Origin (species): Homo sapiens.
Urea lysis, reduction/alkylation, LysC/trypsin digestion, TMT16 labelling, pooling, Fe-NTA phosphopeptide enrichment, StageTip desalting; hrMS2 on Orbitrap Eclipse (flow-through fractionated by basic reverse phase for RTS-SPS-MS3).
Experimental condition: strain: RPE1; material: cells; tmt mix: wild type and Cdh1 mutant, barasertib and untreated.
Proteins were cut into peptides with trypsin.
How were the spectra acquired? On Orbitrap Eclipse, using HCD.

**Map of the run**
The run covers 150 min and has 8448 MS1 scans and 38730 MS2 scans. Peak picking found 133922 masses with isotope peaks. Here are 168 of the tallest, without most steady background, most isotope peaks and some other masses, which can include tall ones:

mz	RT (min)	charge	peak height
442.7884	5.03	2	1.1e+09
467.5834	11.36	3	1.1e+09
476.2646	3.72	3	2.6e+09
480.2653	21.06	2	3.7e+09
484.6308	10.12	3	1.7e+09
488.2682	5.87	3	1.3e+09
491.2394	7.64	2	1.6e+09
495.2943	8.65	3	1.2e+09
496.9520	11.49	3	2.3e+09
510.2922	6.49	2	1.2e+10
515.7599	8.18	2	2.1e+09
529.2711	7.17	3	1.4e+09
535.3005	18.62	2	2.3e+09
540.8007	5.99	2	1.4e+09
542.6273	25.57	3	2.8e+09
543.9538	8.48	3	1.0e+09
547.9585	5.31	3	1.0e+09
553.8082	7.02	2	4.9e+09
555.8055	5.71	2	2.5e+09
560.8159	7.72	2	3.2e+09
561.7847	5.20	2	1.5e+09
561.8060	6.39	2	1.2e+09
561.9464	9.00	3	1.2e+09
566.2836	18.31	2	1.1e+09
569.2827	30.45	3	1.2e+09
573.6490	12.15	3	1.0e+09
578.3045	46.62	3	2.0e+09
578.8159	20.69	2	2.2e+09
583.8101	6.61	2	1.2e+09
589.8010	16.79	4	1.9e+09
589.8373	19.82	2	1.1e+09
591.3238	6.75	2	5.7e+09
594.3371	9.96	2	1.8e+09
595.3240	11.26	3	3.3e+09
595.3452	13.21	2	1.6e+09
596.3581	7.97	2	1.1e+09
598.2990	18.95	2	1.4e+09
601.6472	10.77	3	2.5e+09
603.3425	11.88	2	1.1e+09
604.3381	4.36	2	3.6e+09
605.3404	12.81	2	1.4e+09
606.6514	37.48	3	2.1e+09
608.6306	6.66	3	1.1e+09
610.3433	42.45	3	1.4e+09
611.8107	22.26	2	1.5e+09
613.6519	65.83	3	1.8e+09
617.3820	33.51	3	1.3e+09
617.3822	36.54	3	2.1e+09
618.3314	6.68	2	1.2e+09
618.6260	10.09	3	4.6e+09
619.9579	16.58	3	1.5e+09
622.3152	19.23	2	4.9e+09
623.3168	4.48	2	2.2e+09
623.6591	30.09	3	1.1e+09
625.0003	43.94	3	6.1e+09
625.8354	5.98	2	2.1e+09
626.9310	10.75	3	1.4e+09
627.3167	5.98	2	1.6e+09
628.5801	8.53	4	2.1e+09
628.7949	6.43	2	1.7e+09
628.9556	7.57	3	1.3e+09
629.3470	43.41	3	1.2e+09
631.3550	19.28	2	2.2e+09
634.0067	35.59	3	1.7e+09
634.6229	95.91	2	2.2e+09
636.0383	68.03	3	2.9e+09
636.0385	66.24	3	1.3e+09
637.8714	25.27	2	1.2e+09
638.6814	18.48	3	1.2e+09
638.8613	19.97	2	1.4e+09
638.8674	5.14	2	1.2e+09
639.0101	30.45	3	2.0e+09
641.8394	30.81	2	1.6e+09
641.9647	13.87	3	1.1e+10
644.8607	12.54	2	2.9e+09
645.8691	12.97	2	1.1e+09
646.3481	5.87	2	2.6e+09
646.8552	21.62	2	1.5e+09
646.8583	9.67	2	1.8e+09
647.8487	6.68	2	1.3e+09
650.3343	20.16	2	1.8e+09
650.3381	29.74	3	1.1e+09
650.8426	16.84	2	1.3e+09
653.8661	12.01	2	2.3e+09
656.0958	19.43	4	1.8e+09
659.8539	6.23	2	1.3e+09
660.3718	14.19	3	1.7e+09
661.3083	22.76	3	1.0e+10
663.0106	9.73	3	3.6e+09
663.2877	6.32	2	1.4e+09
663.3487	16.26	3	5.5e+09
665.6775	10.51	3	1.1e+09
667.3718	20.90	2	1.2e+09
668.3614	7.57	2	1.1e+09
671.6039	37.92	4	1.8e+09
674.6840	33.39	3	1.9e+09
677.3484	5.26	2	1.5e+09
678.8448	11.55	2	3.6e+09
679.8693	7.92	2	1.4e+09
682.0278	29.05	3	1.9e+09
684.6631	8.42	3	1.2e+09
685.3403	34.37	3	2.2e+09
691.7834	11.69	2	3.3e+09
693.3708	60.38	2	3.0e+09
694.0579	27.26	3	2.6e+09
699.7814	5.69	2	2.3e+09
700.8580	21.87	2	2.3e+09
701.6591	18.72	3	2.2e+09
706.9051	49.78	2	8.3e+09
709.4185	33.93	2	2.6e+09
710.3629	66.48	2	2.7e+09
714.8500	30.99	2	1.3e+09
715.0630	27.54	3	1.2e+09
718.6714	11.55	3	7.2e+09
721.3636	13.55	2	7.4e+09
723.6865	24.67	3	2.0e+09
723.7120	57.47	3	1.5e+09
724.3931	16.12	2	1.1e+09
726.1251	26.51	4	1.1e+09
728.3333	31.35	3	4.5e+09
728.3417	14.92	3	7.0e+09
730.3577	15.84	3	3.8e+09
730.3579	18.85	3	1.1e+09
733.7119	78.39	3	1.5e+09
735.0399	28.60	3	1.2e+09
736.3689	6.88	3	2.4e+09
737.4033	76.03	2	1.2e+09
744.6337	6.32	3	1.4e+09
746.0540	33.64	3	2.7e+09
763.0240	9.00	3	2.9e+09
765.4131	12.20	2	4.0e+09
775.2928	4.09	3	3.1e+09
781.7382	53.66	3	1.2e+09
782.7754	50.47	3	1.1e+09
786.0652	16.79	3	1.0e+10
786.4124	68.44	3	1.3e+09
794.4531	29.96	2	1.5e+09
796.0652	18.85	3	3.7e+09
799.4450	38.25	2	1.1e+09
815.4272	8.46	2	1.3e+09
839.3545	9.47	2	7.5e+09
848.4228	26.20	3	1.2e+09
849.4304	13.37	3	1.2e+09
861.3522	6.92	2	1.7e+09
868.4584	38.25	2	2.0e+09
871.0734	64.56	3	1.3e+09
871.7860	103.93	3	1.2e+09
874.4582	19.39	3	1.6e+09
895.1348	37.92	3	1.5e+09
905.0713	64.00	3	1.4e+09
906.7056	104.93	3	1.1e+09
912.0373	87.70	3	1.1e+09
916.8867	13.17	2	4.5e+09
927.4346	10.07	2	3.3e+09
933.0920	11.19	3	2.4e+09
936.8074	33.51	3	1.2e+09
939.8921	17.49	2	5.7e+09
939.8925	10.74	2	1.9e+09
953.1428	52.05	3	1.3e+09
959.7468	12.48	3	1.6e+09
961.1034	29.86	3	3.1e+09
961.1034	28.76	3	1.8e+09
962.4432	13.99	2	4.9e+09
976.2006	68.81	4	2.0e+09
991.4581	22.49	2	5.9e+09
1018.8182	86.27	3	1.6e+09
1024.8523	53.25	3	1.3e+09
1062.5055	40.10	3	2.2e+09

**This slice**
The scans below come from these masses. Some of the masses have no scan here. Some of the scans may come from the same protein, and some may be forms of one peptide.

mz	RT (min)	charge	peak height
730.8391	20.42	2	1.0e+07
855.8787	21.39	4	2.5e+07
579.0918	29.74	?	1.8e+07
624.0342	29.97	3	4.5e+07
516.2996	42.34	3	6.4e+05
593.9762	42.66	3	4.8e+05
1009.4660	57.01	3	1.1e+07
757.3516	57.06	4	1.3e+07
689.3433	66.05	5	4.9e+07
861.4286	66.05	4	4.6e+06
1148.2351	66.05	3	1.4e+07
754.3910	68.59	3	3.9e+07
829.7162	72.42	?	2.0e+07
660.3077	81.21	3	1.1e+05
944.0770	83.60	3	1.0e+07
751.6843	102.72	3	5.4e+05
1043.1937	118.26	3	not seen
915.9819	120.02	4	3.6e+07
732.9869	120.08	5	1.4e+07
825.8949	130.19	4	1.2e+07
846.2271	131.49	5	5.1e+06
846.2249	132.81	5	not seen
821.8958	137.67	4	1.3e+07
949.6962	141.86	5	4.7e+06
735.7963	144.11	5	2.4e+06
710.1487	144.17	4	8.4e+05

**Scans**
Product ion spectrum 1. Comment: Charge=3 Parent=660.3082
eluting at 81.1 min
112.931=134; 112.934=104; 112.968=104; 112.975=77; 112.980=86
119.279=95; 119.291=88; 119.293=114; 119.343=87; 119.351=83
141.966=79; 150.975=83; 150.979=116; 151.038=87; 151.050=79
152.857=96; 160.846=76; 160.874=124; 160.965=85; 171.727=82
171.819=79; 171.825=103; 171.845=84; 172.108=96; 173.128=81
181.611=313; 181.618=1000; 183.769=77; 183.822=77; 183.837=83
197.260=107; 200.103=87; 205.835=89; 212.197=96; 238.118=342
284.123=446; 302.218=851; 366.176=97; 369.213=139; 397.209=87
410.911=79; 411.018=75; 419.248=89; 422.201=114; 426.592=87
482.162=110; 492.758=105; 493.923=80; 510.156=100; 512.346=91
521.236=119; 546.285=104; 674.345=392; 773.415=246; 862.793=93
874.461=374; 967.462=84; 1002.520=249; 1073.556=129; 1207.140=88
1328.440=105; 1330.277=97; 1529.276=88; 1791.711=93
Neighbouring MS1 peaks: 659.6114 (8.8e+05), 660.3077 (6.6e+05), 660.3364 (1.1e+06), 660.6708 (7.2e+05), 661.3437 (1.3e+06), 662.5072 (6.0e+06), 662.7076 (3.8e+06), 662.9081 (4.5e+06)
Identified fragments: -
Call: no reliable match

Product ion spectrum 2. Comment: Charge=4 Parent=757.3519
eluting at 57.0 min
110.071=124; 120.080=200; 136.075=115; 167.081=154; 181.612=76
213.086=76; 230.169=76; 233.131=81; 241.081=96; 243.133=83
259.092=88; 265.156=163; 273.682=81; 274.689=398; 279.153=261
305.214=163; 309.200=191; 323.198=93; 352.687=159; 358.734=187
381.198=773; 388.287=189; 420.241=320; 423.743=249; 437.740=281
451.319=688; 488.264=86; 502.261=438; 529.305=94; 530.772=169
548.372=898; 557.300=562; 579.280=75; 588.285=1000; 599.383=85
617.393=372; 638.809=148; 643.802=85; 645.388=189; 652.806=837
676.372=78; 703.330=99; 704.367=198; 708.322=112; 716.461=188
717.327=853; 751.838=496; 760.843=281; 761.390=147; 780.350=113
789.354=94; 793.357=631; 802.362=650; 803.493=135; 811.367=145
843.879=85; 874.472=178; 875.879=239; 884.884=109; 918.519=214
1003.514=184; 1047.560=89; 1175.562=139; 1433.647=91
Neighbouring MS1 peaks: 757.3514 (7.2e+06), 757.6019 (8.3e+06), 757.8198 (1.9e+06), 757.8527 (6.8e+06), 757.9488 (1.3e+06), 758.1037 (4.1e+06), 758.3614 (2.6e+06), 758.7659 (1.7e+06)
Identified fragments: {"110.071": "imm H", "120.080": "imm F", "241.081": "int EE-H2O", "243.133": "int LE", "259.092": "int EE", "274.689": "y2++", "279.153": "b2++", "305.214": "whole tag", "309.200": "y3-H3PO4++", "352.687": "b3++", "358.734": "y4-H3PO4++", "381.198": "b4++", "420.241": "b1", "437.740": "b5++", "451.319": "y1", "502.261": "b6++", "529.305": "a2", "530.772": "b7++", "548.372": "y2", "557.300": "b2", "579.280": "b8-H2O++", "588.285": "b8++", "617.393": "y3-H3PO4", "643.802": "b9-H2O++", "652.806": "b9++", "676.372": "a3", "703.330": "y9++", "704.367": "b3", "708.322": "b10-H2O++", "716.461": "y4-H3PO4", "717.327": "b10++", "751.838": "b11-H2O++", "760.843": "b11++", "761.390": "b4", "802.362": "b12-H2O++", "803.493": "y5-H3PO4", "811.367": "b12++", "874.472": "b5", "875.879": "b13-H2O++", "884.884": "b13++", "918.519": "y6-H3PO4", "1003.514": "b6", "1047.560": "y7-H3PO4", "1175.562": "b8", "1433.647": "b10"}
Call: (+304.21)-DHFGLEGDEESTM(+15.99)LEDSVS(+79.97)PK(+304.21)
ID confidence: almost certain, 99%
Alternatives: nothing close
From: Talin-1 (TLN1, Q9Y490)

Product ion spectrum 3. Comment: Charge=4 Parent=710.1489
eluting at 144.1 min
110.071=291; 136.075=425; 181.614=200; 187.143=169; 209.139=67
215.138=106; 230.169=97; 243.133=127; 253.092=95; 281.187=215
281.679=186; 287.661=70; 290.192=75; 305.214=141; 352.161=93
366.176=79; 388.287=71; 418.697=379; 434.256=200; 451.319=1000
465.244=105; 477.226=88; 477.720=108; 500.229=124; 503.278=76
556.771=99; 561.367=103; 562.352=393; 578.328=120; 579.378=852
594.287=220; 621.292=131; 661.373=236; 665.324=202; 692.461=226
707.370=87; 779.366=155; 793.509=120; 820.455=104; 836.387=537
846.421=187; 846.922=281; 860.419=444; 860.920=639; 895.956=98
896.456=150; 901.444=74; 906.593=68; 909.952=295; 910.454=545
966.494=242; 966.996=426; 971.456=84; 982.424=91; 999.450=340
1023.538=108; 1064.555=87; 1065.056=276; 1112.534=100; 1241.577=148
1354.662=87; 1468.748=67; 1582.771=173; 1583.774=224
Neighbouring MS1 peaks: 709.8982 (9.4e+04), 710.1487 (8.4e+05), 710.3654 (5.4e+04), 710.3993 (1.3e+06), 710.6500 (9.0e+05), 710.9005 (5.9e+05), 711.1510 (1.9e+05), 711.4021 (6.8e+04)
Identified fragments: {"110.071": "imm H", "136.075": "imm Y", "187.143": "int LT-CO", "215.138": "int LT", "243.133": "int LE", "253.092": "int DH", "281.679": "y2-NH3++", "290.192": "y2++", "305.214": "whole tag", "352.161": "int DHV", "366.176": "int LDH", "434.256": "b1", "451.319": "y1", "465.244": "int LDHV", "561.367": "y2-H2O", "562.352": "y2-NH3", "579.378": "y2", "594.287": "b2", "665.324": "b3", "692.461": "y3", "779.366": "b4", "793.509": "y4", "836.387": "b5", "860.419": "b12++", "860.920": "b12++ isotope", "901.444": "b13-NH3++", "906.593": "y5", "909.952": "b13++", "910.454": "b13++ isotope", "966.494": "b14++", "966.996": "b14++ isotope", "971.456": "a6", "982.424": "b6-NH3", "999.450": "b6", "1064.555": "b16-H2O++", "1065.056": "b16-NH3++", "1112.534": "b7", "1241.577": "b8", "1354.662": "b9", "1582.771": "b11", "1583.774": "b11 isotope"}
Call: (+304.21)-EC(+57.02)ANGYLELLDHVLLTLQK(+304.21)
ID confidence: almost certain, 99%
Alternatives: nothing close
From: Talin-1 (TLN1, Q9Y490)

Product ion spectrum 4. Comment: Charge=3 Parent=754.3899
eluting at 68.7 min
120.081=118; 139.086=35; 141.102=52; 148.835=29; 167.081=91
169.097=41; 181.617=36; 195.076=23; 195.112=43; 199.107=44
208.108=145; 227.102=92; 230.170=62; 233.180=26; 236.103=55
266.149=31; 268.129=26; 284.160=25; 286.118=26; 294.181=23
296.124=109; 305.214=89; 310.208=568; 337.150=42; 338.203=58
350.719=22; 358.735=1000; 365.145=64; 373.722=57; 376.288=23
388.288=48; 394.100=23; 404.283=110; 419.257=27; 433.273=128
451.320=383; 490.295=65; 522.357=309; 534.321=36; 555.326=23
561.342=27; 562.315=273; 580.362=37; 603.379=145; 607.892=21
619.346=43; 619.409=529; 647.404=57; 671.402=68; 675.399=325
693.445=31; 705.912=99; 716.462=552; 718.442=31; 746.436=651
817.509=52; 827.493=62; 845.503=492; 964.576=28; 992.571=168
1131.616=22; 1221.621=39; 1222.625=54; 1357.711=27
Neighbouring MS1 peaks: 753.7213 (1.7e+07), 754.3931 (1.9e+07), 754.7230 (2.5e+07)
Identified fragments: {"120.081": "imm F", "141.102": "int PA-CO", "169.097": "int PA", "195.112": "int PP", "199.107": "int PE-CO", "227.102": "int PE", "266.149": "int PPA", "305.214": "whole tag", "310.208": "y3++", "358.735": "y4++", "394.100": "int S(+79.97)PE", "433.273": "b1", "451.320": "y1", "522.357": "y2", "534.321": "a2", "562.315": "b2", "619.409": "y3", "647.404": "a3", "675.399": "b3", "716.462": "y4", "718.442": "a4", "746.436": "b4", "817.509": "a5", "827.493": "b5-H2O", "845.503": "b5", "964.576": "a6", "992.571": "b6", "1221.621": "b8-H3PO4", "1222.625": "b8-H3PO4 isotope"}
Call: (+304.21)-QELAVFC(+57.02)S(+79.97)PEPPAK(+304.21)
ID confidence: almost certain, 99%
Alternatives: nothing close
From: Talin-1 (TLN1, Q9Y490)

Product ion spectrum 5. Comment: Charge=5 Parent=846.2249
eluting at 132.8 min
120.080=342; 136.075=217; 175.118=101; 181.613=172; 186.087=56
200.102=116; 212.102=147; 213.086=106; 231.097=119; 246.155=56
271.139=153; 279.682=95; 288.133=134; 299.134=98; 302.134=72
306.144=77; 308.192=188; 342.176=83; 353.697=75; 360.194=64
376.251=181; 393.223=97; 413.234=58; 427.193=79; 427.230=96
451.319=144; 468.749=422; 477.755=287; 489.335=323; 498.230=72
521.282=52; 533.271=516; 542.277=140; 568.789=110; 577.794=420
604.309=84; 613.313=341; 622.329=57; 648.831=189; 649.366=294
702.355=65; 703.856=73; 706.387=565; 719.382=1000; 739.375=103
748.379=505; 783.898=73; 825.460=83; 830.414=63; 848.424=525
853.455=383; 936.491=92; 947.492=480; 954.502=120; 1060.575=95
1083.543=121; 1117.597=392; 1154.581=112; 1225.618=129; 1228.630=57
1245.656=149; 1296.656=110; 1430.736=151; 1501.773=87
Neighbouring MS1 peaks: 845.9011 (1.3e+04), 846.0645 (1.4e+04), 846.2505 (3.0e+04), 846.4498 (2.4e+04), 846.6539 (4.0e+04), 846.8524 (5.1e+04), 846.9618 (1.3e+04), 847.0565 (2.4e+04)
Identified fragments: {"120.080": "imm F", "136.075": "imm Y", "175.118": "y1", "186.087": "int GQ", "200.102": "int AQ", "212.102": "int PN", "213.086": "int DP", "231.097": "int TE", "246.155": "y2", "271.139": "int AAQ", "288.133": "int GFT-H2O", "299.134": "int PNS", "302.134": "int TEA", "306.144": "int GFT", "342.176": "int AAAQ", "360.194": "y6++", "376.251": "b1", "393.223": "y3", "427.193": "int PNSQ", "427.230": "int QQGL", "489.335": "b2", "498.230": "int PNSQA", "521.282": "y4", "622.329": "y5", "649.366": "b3", "702.355": "y6-NH3", "706.387": "b4", "719.382": "y6", "825.460": "a5", "830.414": "y7-H2O", "848.424": "y7", "853.455": "b5", "936.491": "b6-H2O", "947.492": "y8", "954.502": "b6", "1060.575": "y9", "1083.543": "b7", "1117.597": "y10", "1154.581": "b8", "1225.618": "b9", "1228.630": "y11-NH3", "1245.656": "y11", "1296.656": "b10", "1430.736": "y13", "1501.773": "y14"}
Call: (+304.21)-ALC(+57.02)GFTEAAAQAAYLVGVSDPNSQAGQQGLVEPTQFAR
ID confidence: almost certain, 99%
Alternatives: nothing close
From: Talin-1 (TLN1, Q9Y490)

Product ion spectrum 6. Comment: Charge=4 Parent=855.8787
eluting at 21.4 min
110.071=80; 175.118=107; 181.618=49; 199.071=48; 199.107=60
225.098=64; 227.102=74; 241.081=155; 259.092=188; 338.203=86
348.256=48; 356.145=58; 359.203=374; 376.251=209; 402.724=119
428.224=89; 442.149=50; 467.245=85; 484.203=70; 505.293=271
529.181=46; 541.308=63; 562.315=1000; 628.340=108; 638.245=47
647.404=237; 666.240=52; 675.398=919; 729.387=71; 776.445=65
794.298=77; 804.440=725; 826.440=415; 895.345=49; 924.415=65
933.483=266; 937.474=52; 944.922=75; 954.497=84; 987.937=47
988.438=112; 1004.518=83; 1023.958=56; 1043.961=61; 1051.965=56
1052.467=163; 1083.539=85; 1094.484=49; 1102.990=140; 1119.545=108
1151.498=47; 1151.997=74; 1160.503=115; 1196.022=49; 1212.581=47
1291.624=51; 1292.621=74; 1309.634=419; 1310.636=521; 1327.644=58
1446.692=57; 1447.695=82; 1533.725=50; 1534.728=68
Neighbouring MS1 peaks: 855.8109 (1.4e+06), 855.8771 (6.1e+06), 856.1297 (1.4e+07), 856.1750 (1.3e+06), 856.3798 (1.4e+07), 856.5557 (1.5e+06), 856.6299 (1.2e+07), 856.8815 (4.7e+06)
Identified fragments: {"110.071": "imm H", "175.118": "y1", "199.107": "int PT", "225.098": "int HS", "227.102": "int PE", "241.081": "int EE-H2O", "259.092": "int EE", "348.256": "a1", "356.145": "int PEE", "359.203": "y3", "376.251": "b1", "428.224": "y4-H3PO4", "442.149": "int SGC(+57.02)H", "484.203": "int PEEQ", "505.293": "b2", "541.308": "y5-H3PO4", "562.315": "b3", "628.340": "y6-H3PO4", "647.404": "a4", "675.398": "b4", "729.387": "y7-H3PO4", "776.445": "a5", "804.440": "b5", "826.440": "y8-H3PO4", "924.415": "y8", "933.483": "b6", "954.497": "y9-H3PO4", "987.937": "y18-H3PO4++", "1004.518": "b7", "1051.965": "y20-H3PO4++", "1052.467": "y9", "1083.539": "y10-H3PO4", "1119.545": "b8", "1212.581": "y11-H3PO4", "1309.634": "y12-H3PO4", "1310.636": "y12-H3PO4 isotope", "1446.692": "y13-H3PO4", "1447.695": "y13-H3PO4 isotope", "1533.725": "y14-H3PO4", "1534.728": "y14-H3PO4 isotope"}
Call: (+304.21)-AEGLEEADTGASGC(+57.02)HSHPEEQPTSIS(+79.97)PSR
ID confidence: almost certain, 98%
Alternatives: nothing close
From: Melanophilin (MLPH, Q9BV36)

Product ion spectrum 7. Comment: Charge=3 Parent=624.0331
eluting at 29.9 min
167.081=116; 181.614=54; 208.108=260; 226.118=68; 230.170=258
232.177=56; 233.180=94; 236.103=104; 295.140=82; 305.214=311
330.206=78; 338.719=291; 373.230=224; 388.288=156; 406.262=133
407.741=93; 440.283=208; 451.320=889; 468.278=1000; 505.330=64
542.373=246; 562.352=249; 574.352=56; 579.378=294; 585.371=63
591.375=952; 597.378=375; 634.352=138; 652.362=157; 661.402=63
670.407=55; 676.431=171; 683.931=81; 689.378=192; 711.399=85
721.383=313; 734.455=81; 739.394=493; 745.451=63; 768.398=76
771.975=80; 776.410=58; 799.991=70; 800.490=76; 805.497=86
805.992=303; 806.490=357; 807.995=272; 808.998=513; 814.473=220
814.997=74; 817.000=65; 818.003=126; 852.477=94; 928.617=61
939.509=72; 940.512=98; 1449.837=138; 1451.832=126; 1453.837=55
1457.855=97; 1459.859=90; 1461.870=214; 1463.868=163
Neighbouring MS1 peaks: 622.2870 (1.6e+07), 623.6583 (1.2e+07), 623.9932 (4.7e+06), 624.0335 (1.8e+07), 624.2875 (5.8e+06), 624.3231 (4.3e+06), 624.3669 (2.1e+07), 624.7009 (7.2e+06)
Identified fragments: {"305.214": "whole tag", "406.262": "b1", "451.320": "y1", "505.330": "b2", "542.373": "y4++", "574.352": "b3-H3PO4", "591.375": "precursor-H3PO4+++", "661.402": "b7-H3PO4++", "683.931": "y7-H3PO4++", "689.378": "b4-H3PO4", "776.410": "b5-H3PO4"}
Call: (+304.21)-TVS(+79.97)DSIK(+304.21)K(+304.21)
ID confidence: almost certain, 98%
Alternatives: nothing close
From: Talin-1 (TLN1, Q9Y490)

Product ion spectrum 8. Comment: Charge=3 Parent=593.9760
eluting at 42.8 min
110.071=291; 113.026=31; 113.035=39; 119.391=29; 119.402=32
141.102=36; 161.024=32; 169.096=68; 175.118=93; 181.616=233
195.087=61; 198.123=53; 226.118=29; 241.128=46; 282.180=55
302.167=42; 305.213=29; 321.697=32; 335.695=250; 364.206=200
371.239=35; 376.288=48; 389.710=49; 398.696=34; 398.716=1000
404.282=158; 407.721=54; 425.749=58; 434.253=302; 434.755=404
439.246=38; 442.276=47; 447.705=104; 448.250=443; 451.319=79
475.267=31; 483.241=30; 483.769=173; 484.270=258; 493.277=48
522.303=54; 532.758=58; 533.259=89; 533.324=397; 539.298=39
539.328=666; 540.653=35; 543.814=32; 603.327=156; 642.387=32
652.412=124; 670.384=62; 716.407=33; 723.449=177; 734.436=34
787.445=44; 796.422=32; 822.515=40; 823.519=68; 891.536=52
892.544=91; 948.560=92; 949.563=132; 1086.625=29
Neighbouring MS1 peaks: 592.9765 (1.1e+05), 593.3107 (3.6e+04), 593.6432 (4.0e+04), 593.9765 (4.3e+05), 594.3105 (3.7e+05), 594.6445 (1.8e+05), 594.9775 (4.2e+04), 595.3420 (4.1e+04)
Identified fragments: {"110.071": "imm H", "141.102": "int PA-CO", "169.096": "int PA", "175.118": "y1", "195.087": "int HG", "282.180": "int ALP", "302.167": "y5++", "305.213": "whole tag", "335.695": "b3++", "364.206": "b4++", "371.239": "y3-CH4SO", "376.288": "a1", "398.716": "b5-H3PO4++", "404.282": "b1", "442.276": "y4-CH4SO", "447.705": "b5++", "448.250": "b6-H3PO4++", "483.769": "b7-H3PO4++", "532.758": "b7++", "533.324": "b2", "539.328": "y5-CH4SO", "603.327": "y5", "642.387": "a3", "652.412": "y6-CH4SO", "670.384": "b3", "716.407": "y6", "723.449": "y7-CH4SO", "787.445": "y7", "796.422": "b5-H3PO4", "822.515": "y8-CH4SO"}
Call: (+304.21)-VEHGS(+79.97)VALPAIM(+15.99)R
ID confidence: almost certain, 99%
Alternatives: nothing close
From: Talin-1 (TLN1, Q9Y490)

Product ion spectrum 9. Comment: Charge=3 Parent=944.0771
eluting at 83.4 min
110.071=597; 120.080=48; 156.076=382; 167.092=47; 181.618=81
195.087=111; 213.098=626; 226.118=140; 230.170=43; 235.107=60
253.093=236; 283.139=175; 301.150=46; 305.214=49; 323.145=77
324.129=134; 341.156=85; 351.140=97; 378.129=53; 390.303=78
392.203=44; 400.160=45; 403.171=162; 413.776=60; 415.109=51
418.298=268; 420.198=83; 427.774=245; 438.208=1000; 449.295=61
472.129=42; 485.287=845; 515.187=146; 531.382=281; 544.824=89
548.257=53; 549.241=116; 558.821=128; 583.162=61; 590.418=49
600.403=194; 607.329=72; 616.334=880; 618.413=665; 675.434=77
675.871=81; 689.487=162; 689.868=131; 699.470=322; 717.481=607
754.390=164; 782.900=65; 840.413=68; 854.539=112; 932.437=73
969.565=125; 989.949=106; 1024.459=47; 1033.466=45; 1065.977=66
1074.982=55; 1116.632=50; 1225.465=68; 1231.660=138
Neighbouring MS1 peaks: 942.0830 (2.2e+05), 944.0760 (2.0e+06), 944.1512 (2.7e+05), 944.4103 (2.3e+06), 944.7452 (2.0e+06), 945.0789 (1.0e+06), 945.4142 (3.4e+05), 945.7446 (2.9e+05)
Identified fragments: {"110.071": "imm H", "120.080": "imm F", "156.076": "y1", "195.087": "y2-H2O", "213.098": "y2", "226.118": "int QP", "253.093": "int HD", "283.139": "int PQG", "305.214": "whole tag", "323.145": "y3-H2O", "324.129": "y3-NH3", "341.156": "y3", "378.129": "int DFD", "390.303": "a1", "400.160": "int HDF", "418.298": "b1", "420.198": "y4-H2O", "427.774": "b5++", "438.208": "y4", "485.287": "b6++", "515.187": "int HDFD", "531.382": "b2", "549.241": "y5-NH3", "558.821": "b7++", "590.418": "a3", "600.403": "b3-H2O", "607.329": "b8-H2O++", "616.334": "b8++", "618.413": "b3", "689.487": "a4", "689.868": "b9++", "699.470": "b4-H2O", "717.481": "b4", "754.390": "b10++", "782.900": "b11++", "840.413": "b12++", "854.539": "b5", "932.437": "b14-H3PO4++", "969.565": "b6", "989.949": "b15-H3PO4++", "1033.466": "b16-H3PO4++", "1116.632": "b7", "1225.465": "y12-H3PO4", "1231.660": "b8"}
Call: (+304.21)-LLSVHDFDFEGDS(+79.97)DDSTQPQGH
ID confidence: highly likely, 90%
Alternatives: (+304.21)-LLSVHDFDFEGDSDDS(+79.97)TQPQGH, less likely, 5%
From: Melanophilin (MLPH, Q9BV36)

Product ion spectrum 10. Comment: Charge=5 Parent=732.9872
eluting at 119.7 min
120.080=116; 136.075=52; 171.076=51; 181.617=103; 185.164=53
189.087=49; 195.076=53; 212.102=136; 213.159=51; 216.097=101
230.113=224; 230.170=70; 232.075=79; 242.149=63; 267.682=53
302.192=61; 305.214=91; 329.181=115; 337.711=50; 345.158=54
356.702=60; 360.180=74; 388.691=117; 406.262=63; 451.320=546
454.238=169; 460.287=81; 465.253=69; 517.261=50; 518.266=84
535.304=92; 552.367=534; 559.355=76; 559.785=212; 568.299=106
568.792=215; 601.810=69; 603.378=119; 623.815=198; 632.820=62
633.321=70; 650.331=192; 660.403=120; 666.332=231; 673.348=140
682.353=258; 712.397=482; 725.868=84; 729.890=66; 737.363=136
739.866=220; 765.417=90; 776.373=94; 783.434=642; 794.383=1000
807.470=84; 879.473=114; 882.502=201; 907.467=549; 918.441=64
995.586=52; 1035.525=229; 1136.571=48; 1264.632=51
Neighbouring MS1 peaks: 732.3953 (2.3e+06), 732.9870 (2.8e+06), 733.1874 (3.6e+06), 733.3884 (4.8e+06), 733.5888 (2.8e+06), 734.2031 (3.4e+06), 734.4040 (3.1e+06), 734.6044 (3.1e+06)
Identified fragments: {"171.076": "int ST-H2O", "185.164": "int VI-CO", "189.087": "int ST", "212.102": "int QT-H2O", "213.159": "int VI", "216.097": "int SQ", "230.113": "int QT", "232.075": "int C(+57.02)A", "242.149": "int LQ", "267.682": "y2-H2O++", "305.214": "whole tag", "329.181": "int TQV", "345.158": "int C(+57.02)AL", "356.702": "y3++", "406.262": "b1", "451.320": "y1", "535.304": "b2", "552.367": "y2", "650.331": "b3", "712.397": "y3", "737.363": "b4", "765.417": "y4-H2O", "776.373": "b5-H2O", "783.434": "y4", "794.383": "b5", "879.473": "a6", "882.502": "y5", "907.467": "b6", "995.586": "y6", "1035.525": "b7", "1136.571": "b8", "1264.632": "b9"}
Call: (+304.21)-TEDSGLQTQVIAAATQC(+57.02)ALSTSQLVAC(+57.02)TK(+304.21)
ID confidence: almost certain, 99%
Alternatives: nothing close
From: Talin-1 (TLN1, Q9Y490)

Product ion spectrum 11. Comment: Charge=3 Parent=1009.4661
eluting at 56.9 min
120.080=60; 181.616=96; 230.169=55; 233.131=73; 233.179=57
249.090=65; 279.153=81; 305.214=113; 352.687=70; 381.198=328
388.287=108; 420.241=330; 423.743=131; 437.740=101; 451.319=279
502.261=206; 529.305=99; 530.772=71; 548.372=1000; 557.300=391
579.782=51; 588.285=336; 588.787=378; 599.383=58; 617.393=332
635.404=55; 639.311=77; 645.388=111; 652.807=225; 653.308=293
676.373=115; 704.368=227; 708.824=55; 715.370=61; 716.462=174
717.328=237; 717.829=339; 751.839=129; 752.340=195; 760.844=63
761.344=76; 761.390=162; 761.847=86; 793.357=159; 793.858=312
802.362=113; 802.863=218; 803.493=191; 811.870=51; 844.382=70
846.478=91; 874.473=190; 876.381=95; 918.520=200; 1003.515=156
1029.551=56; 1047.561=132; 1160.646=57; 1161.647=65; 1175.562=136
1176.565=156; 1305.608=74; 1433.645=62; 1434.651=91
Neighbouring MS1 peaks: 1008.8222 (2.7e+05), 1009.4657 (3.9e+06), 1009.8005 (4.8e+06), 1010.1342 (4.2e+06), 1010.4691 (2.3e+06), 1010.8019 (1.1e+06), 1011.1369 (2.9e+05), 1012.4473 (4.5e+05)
The same neutral mass as scan 2, in a different charge state and at about the same time. Recurring here: scan 2's b8, b8++, b9++, b10, b10++, b11++, y1 and y2.
Identified fragments: {"120.080": "imm F", "249.090": "int TM(+15.99)", "279.153": "b2++", "305.214": "whole tag", "352.687": "b3++", "381.198": "b4++", "420.241": "b1", "437.740": "b5++", "451.319": "y1", "502.261": "b6++", "529.305": "a2", "530.772": "b7++", "548.372": "y2", "557.300": "b2", "588.285": "b8++", "588.787": "b8++ isotope", "617.393": "y3-H3PO4", "652.807": "b9++", "653.308": "b9++ isotope", "676.373": "a3", "704.368": "b3", "715.370": "y3", "716.462": "y4-H3PO4", "717.328": "b10++", "717.829": "b10++ isotope", "751.839": "b11-H2O++", "752.340": "b11-H2O++ isotope", "760.844": "b11++", "761.344": "b11++ isotope", "761.390": "b4", "761.847": "b11++ 2nd isotope", "802.362": "b12-H2O++", "802.863": "b12-H2O++ isotope", "803.493": "y5-H3PO4", "846.478": "a5", "874.473": "b5", "918.520": "y6-H3PO4", "1003.515": "b6", "1047.561": "y7-H3PO4", "1160.646": "y8-H3PO4", "1161.647": "y8-H3PO4 isotope", "1175.562": "b8", "1176.565": "b8 isotope", "1433.645": "b10", "1434.651": "b10 isotope"}
Call: (+304.21)-DHFGLEGDEESTM(+15.99)LEDSVS(+79.97)PK(+304.21)
ID confidence: almost certain, 98%
Alternatives: nothing close
From: Talin-1 (TLN1, Q9Y490)

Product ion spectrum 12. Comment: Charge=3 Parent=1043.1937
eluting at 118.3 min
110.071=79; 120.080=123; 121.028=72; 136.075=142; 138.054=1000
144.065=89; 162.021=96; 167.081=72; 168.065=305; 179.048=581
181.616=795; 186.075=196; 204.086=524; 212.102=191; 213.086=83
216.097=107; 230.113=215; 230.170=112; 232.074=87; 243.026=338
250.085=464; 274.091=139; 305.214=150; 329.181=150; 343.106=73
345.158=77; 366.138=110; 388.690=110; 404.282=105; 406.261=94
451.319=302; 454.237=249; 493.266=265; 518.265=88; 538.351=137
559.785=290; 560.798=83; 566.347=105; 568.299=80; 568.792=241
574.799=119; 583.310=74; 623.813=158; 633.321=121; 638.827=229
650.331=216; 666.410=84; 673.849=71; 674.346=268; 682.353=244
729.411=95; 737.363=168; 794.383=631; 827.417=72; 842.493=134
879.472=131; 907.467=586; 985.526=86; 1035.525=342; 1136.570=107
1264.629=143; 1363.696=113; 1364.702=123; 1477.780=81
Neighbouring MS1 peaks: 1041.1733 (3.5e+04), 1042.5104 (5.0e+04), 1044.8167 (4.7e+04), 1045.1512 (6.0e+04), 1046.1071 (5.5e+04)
Against scan 10, the neutral mass is about 533.34 Da lighter. The peaks in common include scan 10's b1, b3, b4, b5, b6, b7, b8 and b9.
Identified fragments: {"179.048": "y1", "232.074": "y2-H2O", "250.085": "y2", "305.214": "whole tag", "329.181": "int TQV", "345.158": "int C(+57.02)AL", "406.261": "b1", "650.331": "b3", "737.363": "b4", "794.383": "b5", "879.472": "a6", "907.467": "b6", "1035.525": "b7", "1136.570": "b8", "1264.629": "b9", "1363.696": "b10", "1364.702": "b10 isotope"}
Call: (+304.21)-TEDSGLQTQVIAAATQC(+57.02)ALSTSQLVAC(+57.02)
ID confidence: highly likely, 90%
Alternatives: nothing close
From: Talin-1 (TLN1, Q9Y490)

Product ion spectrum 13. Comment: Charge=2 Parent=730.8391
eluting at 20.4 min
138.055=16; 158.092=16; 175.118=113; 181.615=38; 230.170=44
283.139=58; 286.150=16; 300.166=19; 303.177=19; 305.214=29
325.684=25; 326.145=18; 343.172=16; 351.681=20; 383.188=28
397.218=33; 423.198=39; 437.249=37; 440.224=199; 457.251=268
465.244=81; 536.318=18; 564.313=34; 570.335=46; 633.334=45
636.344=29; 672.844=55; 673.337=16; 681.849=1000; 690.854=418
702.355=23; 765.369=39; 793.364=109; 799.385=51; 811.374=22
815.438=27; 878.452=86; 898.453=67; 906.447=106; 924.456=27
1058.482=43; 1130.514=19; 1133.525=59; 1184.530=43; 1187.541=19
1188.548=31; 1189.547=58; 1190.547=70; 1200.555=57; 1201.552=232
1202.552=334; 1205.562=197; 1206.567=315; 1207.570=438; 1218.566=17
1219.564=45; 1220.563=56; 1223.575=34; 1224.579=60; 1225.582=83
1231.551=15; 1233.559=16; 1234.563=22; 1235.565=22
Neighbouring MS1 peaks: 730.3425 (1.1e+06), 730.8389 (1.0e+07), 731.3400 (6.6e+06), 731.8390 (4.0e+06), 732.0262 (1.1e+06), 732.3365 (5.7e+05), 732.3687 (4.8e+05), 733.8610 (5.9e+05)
Identified fragments: {"158.092": "y1-NH3", "175.118": "y1", "283.139": "int PGQ", "286.150": "y2-NH3", "303.177": "y2", "305.214": "whole tag", "343.172": "y3-NH3", "437.249": "a1", "440.224": "y4-NH3", "457.251": "y4", "465.244": "b1", "536.318": "a2", "564.313": "b2", "570.335": "y5", "633.334": "b3-H3PO4", "681.849": "precursor-H3PO4++", "793.364": "b4-H3PO4", "799.385": "y7-H3PO4", "898.453": "y8-H3PO4", "906.447": "b5-H3PO4"}
Call: (+304.21)-C(+57.02)VS(+79.97)C(+57.02)LPGQR
ID confidence: almost certain, 99%
Alternatives: nothing close
From: Talin-1 (TLN1, Q9Y490)

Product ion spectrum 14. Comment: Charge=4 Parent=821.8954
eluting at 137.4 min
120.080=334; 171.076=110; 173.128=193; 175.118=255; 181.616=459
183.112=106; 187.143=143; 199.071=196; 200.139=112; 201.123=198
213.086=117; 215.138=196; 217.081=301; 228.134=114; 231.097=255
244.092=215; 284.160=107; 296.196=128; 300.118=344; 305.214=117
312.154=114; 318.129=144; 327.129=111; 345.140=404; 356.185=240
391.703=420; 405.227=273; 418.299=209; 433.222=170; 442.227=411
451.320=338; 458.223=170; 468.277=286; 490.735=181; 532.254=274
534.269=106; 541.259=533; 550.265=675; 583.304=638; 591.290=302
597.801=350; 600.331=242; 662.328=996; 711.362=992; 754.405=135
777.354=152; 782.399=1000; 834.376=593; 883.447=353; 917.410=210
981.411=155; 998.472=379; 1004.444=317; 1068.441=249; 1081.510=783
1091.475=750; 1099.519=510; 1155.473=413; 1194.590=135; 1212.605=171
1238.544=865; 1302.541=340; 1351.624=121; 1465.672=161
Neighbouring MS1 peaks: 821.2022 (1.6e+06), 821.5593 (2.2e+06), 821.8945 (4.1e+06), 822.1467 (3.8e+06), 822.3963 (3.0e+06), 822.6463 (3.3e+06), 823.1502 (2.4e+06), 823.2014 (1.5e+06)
Identified fragments: {"120.080": "imm F", "173.128": "int TV-CO", "175.118": "y1", "183.112": "int TV-H2O", "187.143": "int TI-CO", "199.071": "int TD-H2O", "200.139": "int NI-CO", "201.123": "int TV", "213.086": "int TE-H2O", "215.138": "int TI", "217.081": "int TD", "228.134": "int NI", "231.097": "int TE", "244.092": "int DQ", "300.118": "int TDT-H2O", "305.214": "whole tag", "318.129": "int TDT", "327.129": "int TEN-H2O", "345.140": "int TEN", "405.227": "y3", "458.223": "int TENI", "468.277": "b1", "534.269": "y4", "583.304": "b2", "591.290": "y5", "662.328": "y6", "711.362": "b3", "754.405": "a4", "777.354": "y7", "782.399": "b4", "834.376": "y8", "883.447": "b5", "917.410": "y9-CH4SO", "981.411": "y9", "998.472": "b6", "1004.444": "y10-CH4SO", "1068.441": "y10", "1081.510": "b7-H2O", "1091.475": "y11-CH4SO", "1099.519": "b7", "1155.473": "y11", "1194.590": "b8-H2O", "1212.605": "b8", "1238.544": "y12-CH4SO", "1302.541": "y12", "1351.624": "y25++", "1465.672": "y14-CH4SO"}
Call: (+304.21)-YDQATDTILTVTENIFSSM(+15.99)GDAGEMVR
ID confidence: almost certain, 99%
Alternatives: nothing close
From: Talin-1 (TLN1, Q9Y490)

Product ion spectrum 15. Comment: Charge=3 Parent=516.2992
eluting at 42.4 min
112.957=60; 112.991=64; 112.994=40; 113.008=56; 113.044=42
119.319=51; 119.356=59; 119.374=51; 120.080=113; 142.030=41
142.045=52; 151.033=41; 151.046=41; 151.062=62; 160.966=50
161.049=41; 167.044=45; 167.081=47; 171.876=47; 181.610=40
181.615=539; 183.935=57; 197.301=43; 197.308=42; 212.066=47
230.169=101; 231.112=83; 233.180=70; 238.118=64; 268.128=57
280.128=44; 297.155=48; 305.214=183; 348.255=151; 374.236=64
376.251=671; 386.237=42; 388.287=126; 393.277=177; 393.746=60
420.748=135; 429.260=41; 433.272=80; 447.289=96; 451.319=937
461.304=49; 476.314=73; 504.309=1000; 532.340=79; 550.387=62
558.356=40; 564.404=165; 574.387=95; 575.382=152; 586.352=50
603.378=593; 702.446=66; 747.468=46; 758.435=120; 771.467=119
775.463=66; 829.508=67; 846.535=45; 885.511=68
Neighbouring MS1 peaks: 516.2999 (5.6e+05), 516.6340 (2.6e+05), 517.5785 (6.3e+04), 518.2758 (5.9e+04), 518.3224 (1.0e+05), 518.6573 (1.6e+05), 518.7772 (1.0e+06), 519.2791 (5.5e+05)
Identified fragments: {"305.214": "whole tag", "348.255": "a1", "374.236": "y4-H3PO4++", "376.251": "b1", "451.319": "y1", "476.314": "a2", "504.309": "b2", "564.404": "y2", "575.382": "a3", "586.352": "b3-NH3", "603.378": "b3", "702.446": "b4", "747.468": "y4-H3PO4", "771.467": "b5-H3PO4", "846.535": "y5-H3PO4", "885.511": "b6-H3PO4"}
Call: (+304.21)-AQVVS(+79.97)NLK(+304.21)
ID confidence: almost certain, 98%
Alternatives: nothing close
From: Talin-1 (TLN1, Q9Y490)

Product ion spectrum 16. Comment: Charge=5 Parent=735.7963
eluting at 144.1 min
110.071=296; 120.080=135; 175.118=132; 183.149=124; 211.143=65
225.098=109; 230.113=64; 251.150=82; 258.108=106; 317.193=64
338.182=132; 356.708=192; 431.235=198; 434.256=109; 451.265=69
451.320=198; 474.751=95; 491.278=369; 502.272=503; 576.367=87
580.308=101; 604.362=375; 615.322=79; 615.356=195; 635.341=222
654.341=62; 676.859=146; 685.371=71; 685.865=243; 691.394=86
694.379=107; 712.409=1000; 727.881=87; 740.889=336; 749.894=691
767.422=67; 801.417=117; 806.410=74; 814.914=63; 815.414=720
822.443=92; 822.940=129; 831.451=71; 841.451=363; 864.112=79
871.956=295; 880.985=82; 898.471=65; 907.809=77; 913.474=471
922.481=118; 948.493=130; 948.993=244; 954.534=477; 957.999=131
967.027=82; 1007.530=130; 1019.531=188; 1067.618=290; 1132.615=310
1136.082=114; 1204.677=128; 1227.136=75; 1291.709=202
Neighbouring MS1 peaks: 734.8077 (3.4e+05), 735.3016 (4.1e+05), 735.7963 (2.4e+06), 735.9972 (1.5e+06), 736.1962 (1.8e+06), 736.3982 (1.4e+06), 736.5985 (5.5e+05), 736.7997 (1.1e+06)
Identified fragments: {"110.071": "imm H", "175.118": "y1", "183.149": "int PL-CO", "211.143": "int PL", "225.098": "int SH", "230.113": "int TQ", "251.150": "int LH", "258.108": "int QE", "317.193": "y3", "338.182": "int ISH", "356.708": "y7++", "431.235": "y4", "434.256": "b1", "451.265": "int ISHL", "491.278": "b2", "502.272": "y5", "576.367": "a3", "604.362": "b3", "615.356": "y6", "635.341": "b9++", "676.859": "b10-H2O++", "685.865": "b10++", "691.394": "b4", "712.409": "y7", "740.889": "b11-H2O++", "749.894": "b11++", "767.422": "y14++", "806.410": "b12-H2O++", "815.414": "b12++", "822.443": "y15-H2O++", "822.940": "y15-NH3++", "831.451": "y15++", "841.451": "y8", "871.956": "b13++", "880.985": "y16++", "907.809": "b22+++", "913.474": "b14-H2O++", "922.481": "b14++", "948.493": "b6", "948.993": "b15-H2O++", "954.534": "y9", "957.999": "b15++", "967.027": "y18++", "1007.530": "b16++", "1019.531": "b7", "1067.618": "y10", "1132.615": "b8", "1136.082": "b18++", "1204.677": "y11", "1227.136": "b20-H2O++", "1291.709": "y12"}
Call: (+304.21)-EGISQEALHTQMLTAVQEISHLIEPLANAAR
ID confidence: almost certain, 99%
Alternatives: nothing close
From: Talin-1 (TLN1, Q9Y490)

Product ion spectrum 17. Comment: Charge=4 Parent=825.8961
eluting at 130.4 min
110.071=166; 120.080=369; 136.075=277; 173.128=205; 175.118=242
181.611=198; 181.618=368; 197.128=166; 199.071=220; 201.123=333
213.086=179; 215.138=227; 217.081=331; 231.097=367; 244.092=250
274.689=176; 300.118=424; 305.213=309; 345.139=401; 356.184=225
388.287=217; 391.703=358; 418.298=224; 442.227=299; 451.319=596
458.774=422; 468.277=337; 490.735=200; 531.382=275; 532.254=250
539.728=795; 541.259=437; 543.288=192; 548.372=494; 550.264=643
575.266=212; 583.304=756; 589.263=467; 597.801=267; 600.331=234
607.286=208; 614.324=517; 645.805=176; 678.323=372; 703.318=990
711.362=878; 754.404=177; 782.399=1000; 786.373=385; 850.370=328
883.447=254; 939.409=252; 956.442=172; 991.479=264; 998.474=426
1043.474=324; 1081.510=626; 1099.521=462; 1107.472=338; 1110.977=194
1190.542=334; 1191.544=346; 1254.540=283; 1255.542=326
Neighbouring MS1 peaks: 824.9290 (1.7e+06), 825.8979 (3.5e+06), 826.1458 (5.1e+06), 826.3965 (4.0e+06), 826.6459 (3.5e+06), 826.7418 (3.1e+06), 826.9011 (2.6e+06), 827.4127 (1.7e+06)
Relative to scan 14, the neutral mass is about 16.00 Da heavier. The peaks in common include scan 14's b1, b2, b3, b4, b5, b6, b7 and y1. Shifted by that mass: that scan's y4 to 550.264, y5 to 607.286, y6 to 678.323, y8 to 850.370.
Identified fragments: {"120.080": "imm F", "136.075": "imm Y", "175.118": "y1", "244.092": "int GDA", "305.213": "whole tag", "345.139": "int TEN", "468.277": "b1", "532.254": "y4-H2O", "543.288": "y5-CH4SO", "550.264": "y4", "583.304": "b2", "607.286": "y5", "614.324": "y6-CH4SO", "678.323": "y6", "711.362": "b3", "754.404": "a4", "782.399": "b4", "786.373": "y8-CH4SO", "850.370": "y8", "883.447": "b5", "998.474": "b6", "1081.510": "b7-H2O", "1099.521": "b7", "1107.472": "y11-CH4SO", "1254.540": "y12-CH4SO", "1255.542": "y12-CH4SO isotope"}
Call: (+304.21)-YDQATDTILTVTENIFSSM(+15.99)GDAGEM(+15.99)VR
ID confidence: highly likely, 90%
Alternatives: nothing close
From: Talin-1 (TLN1, Q9Y490)

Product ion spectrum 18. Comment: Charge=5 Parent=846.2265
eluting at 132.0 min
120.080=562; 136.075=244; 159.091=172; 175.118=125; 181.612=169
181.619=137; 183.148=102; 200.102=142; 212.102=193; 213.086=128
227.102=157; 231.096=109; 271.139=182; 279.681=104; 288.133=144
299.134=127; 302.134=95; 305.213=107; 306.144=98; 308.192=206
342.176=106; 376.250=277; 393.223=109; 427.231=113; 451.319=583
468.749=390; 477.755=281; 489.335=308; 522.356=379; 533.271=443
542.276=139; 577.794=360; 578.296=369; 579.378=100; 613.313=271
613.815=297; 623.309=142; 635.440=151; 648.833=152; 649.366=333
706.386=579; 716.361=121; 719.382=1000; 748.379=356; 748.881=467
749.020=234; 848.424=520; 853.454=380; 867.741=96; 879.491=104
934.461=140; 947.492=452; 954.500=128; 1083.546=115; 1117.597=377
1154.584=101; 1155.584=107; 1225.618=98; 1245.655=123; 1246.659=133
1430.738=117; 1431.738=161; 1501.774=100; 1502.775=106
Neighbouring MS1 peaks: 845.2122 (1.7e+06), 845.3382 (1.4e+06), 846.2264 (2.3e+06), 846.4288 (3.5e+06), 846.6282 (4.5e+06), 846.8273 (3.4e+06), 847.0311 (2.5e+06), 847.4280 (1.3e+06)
The same precursor as scan 5. Recurring here: scan 5's y3, y6, y7, y8, y10, y11, y13 and y14.
Identified fragments: {"120.080": "imm F", "136.075": "imm Y", "175.118": "y1", "200.102": "int AQ", "212.102": "int PN", "213.086": "int DP", "227.102": "int EP", "231.096": "int TE", "271.139": "int AAQ", "288.133": "int GFT-H2O", "299.134": "int PNS", "302.134": "int TEA", "305.213": "whole tag", "306.144": "int GFT", "342.176": "int AAAQ", "376.250": "b1", "393.223": "y3", "427.231": "int QQGL", "489.335": "b2", "649.366": "b3", "706.386": "b4", "719.382": "y6", "848.424": "y7", "853.454": "b5", "947.492": "y8", "954.500": "b6", "1083.546": "b7", "1117.597": "y10", "1154.584": "b8", "1155.584": "b8 isotope", "1225.618": "b9", "1245.655": "y11", "1246.659": "y11 isotope", "1430.738": "y13", "1431.738": "y13 isotope", "1501.774": "y14", "1502.775": "y14 isotope"}
Call: (+304.21)-ALC(+57.02)GFTEAAAQAAYLVGVSDPNSQAGQQGLVEPTQFAR
ID confidence: highly likely, 90%
Alternatives: nothing close
From: Talin-1 (TLN1, Q9Y490)

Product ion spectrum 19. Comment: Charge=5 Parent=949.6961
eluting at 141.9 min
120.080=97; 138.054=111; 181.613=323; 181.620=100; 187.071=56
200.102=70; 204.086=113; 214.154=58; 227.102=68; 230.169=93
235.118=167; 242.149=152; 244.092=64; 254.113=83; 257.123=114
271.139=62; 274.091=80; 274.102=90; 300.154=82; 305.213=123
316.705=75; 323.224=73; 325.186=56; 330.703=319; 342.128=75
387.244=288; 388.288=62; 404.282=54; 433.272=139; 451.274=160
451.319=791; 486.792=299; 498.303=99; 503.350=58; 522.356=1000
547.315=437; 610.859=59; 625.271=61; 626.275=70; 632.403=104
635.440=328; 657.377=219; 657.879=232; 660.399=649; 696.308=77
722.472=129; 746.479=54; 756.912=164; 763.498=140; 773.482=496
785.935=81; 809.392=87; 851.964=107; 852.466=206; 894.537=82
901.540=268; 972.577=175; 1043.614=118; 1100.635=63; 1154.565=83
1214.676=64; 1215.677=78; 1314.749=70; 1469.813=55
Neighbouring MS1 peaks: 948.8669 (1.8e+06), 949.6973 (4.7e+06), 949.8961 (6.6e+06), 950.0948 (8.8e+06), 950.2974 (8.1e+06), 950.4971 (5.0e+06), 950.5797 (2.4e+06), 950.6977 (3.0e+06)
Identified fragments: {"120.080": "imm F", "187.071": "int GE", "200.102": "int QA", "214.154": "int LQ-CO", "235.118": "int PH", "242.149": "int LQ", "244.092": "int QD", "257.123": "int QQ", "271.139": "int QAA", "274.102": "int SGE", "300.154": "int GEL", "305.213": "whole tag", "433.272": "b1", "451.319": "y1", "522.356": "y2", "547.315": "b2", "625.271": "int PHFQD", "632.403": "a3", "635.440": "y3", "660.399": "b3", "696.308": "int PHFQDA", "763.498": "y4", "773.482": "b4", "851.964": "y12++", "852.466": "y12++ isotope", "894.537": "y5", "901.540": "b5", "972.577": "b6", "1043.614": "b7", "1100.635": "b8", "1214.676": "b9", "1215.677": "b9 isotope"}
Call: (+304.21)-QNLLQAAGNVGQASGELLQQIGESDTDPHFQDALMQLAK(+304.21)
ID confidence: highly likely, 90%
Alternatives: nothing close
From: Talin-1 (TLN1, Q9Y490)

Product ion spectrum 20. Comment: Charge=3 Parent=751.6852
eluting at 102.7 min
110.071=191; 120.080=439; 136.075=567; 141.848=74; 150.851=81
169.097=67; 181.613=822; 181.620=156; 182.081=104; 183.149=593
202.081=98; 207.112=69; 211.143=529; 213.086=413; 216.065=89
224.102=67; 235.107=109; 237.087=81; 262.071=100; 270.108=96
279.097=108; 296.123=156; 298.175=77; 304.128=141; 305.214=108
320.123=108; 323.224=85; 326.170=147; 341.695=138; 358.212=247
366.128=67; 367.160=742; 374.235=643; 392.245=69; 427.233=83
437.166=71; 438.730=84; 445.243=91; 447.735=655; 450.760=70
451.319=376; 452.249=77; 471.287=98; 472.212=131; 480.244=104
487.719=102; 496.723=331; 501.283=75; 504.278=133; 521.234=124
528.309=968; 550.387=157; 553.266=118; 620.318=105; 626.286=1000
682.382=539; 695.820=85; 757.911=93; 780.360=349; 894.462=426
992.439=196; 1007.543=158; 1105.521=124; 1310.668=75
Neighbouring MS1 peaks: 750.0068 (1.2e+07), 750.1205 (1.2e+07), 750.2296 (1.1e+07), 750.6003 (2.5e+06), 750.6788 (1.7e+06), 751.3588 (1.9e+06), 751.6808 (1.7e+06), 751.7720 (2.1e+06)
Identified fragments: {"120.080": "imm F", "136.075": "imm Y", "182.081": "y1", "270.108": "int GPD", "279.097": "y2-NH3", "296.123": "y2", "305.214": "whole tag", "326.170": "int PDL", "358.212": "int PIF", "366.128": "y3-NH3", "367.160": "int PGPD", "445.243": "int PIFS", "471.287": "b2-H3PO4", "472.212": "b1", "480.244": "int PGPDL", "521.234": "int PGPGPD", "528.309": "b3-H3PO4", "626.286": "b3", "682.382": "b5-H3PO4", "780.360": "b5", "894.462": "b7-H3PO4", "992.439": "b7", "1007.543": "b8-H3PO4", "1105.521": "b8"}
Call: (+304.21)-S(+79.97)PGPGPDLYSAPIFSSNY
ID confidence: highly likely, 90%
Alternatives: nothing close
From: Isoform 2 of Zinc finger protein GLIS3 (GLIS3, Q8NEA6-2) (or a close relative)

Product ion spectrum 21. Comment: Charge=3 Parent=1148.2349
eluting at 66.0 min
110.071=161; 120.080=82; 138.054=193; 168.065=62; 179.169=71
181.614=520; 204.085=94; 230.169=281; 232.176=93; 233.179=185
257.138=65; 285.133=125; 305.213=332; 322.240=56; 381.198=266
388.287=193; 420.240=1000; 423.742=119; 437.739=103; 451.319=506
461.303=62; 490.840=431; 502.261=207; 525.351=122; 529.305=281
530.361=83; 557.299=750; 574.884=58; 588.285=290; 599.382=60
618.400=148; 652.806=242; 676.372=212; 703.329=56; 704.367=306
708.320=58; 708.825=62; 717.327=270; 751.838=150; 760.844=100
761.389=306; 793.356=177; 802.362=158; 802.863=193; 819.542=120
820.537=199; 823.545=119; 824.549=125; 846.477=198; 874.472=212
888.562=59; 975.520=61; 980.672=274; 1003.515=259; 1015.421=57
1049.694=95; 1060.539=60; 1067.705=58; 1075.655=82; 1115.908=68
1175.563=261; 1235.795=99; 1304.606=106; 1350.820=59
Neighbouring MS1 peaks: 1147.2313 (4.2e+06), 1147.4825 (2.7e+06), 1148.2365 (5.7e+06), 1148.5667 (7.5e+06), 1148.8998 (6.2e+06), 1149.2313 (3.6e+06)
Relative to scan 2, the neutral mass is about 416.30 Da heavier. Shared peaks include that scan's b6, b6++, b8, b8++, b9++, b10++, b11++ and y1.
Identified fragments: {"110.071": "imm H", "120.080": "imm F", "257.138": "int HF-CO", "285.133": "int HF", "305.213": "whole tag", "381.198": "b4++", "420.240": "b1", "437.739": "b5++", "451.319": "y1", "490.840": "y3++", "502.261": "b6++", "525.351": "y4-H3PO4++", "529.305": "a2", "530.361": "int PK(+304.21)", "557.299": "b2", "574.884": "y5-H3PO4++", "588.285": "b8++", "618.400": "y6-H3PO4++", "652.806": "b9++", "676.372": "a3", "704.367": "b3", "708.320": "b10-H2O++", "708.825": "b10-H2O++ isotope", "717.327": "b10++", "751.838": "b11-H2O++", "760.844": "b11++", "761.389": "b4", "802.362": "b12-H2O++", "802.863": "b12-H2O++ isotope", "846.477": "a5", "874.472": "b5", "975.520": "a6", "980.672": "y3", "1003.515": "b6", "1049.694": "y4-H3PO4", "1060.539": "b7", "1175.563": "b8", "1235.795": "y6-H3PO4", "1304.606": "b9", "1350.820": "y7-H3PO4"}
Call: (+304.21)-DHFGLEGDEESTMLEDSVS(+79.97)PK(+304.21)K(+304.21)
ID confidence: highly likely, 95%
Alternatives: nothing close
From: Talin-1 (TLN1, Q9Y490)

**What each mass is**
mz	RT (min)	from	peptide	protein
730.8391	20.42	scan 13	(+304.21)-C(+57.02)VS(+79.97)C(+57.02)LPGQR	TLN1
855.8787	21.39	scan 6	(+304.21)-AEGLEEADTGASGC(+57.02)HSHPEEQPTSIS(+79.97)PSR	MLPH
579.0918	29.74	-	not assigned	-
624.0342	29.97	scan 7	(+304.21)-TVS(+79.97)DSIK(+304.21)K(+304.21)	TLN1
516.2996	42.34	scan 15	(+304.21)-AQVVS(+79.97)NLK(+304.21)	TLN1
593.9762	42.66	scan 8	(+304.21)-VEHGS(+79.97)VALPAIM(+15.99)R	TLN1
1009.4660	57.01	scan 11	(+304.21)-DHFGLEGDEESTM(+15.99)LEDSVS(+79.97)PK(+304.21)	TLN1
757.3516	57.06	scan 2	(+304.21)-DHFGLEGDEESTM(+15.99)LEDSVS(+79.97)PK(+304.21)	TLN1
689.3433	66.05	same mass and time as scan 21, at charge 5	(+304.21)-DHFGLEGDEESTMLEDSVS(+79.97)PK(+304.21)K(+304.21)	TLN1
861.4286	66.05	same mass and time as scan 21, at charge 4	(+304.21)-DHFGLEGDEESTMLEDSVS(+79.97)PK(+304.21)K(+304.21)	TLN1
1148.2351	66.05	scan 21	(+304.21)-DHFGLEGDEESTMLEDSVS(+79.97)PK(+304.21)K(+304.21)	TLN1
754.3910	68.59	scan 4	(+304.21)-QELAVFC(+57.02)S(+79.97)PEPPAK(+304.21)	TLN1
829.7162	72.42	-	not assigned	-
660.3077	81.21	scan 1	not assigned	-
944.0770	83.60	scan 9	(+304.21)-LLSVHDFDFEGDS(+79.97)DDSTQPQGH (site uncertain)	MLPH
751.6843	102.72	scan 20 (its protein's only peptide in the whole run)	(+304.21)-S(+79.97)PGPGPDLYSAPIFSSNY	GLIS3 (or a close relative) (rests on one peptide)
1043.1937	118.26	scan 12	(+304.21)-TEDSGLQTQVIAAATQC(+57.02)ALSTSQLVAC(+57.02)	TLN1
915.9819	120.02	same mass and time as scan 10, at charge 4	(+304.21)-TEDSGLQTQVIAAATQC(+57.02)ALSTSQLVAC(+57.02)TK(+304.21)	TLN1
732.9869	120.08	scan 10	(+304.21)-TEDSGLQTQVIAAATQC(+57.02)ALSTSQLVAC(+57.02)TK(+304.21)	TLN1
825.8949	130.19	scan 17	(+304.21)-YDQATDTILTVTENIFSSM(+15.99)GDAGEM(+15.99)VR	TLN1
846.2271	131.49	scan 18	(+304.21)-ALC(+57.02)GFTEAAAQAAYLVGVSDPNSQAGQQGLVEPTQFAR	TLN1
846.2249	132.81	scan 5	(+304.21)-ALC(+57.02)GFTEAAAQAAYLVGVSDPNSQAGQQGLVEPTQFAR	TLN1
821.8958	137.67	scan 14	(+304.21)-YDQATDTILTVTENIFSSM(+15.99)GDAGEMVR	TLN1
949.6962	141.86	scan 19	(+304.21)-QNLLQAAGNVGQASGELLQQIGESDTDPHFQDALMQLAK(+304.21)	TLN1
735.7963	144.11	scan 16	(+304.21)-EGISQEALHTQMLTAVQEISHLIEPLANAAR	TLN1
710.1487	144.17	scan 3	(+304.21)-EC(+57.02)ANGYLELLDHVLLTLQK(+304.21)	TLN1

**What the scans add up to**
- Scans 2, 3, 4, 5, 7, 8, 10, 11, 12, 13, 14, 15, 16, 17, 18, 19 and 21: 14 peptides of Talin-1 (TLN1, Q9Y490). These scans cover residues 407-428, 442-454, 635-673, 693-721, 798-824, 1199-1207, 1299-1306, 1432-1469, 1639-1646, 1691-1721, 2155-2168 and 2242-2260 of its 2541 residues.
- Scans 6 and 9: 2 peptides of Melanophilin (MLPH, Q9BV36). These scans cover residues 189-210 and 241-269 of its 600 residues.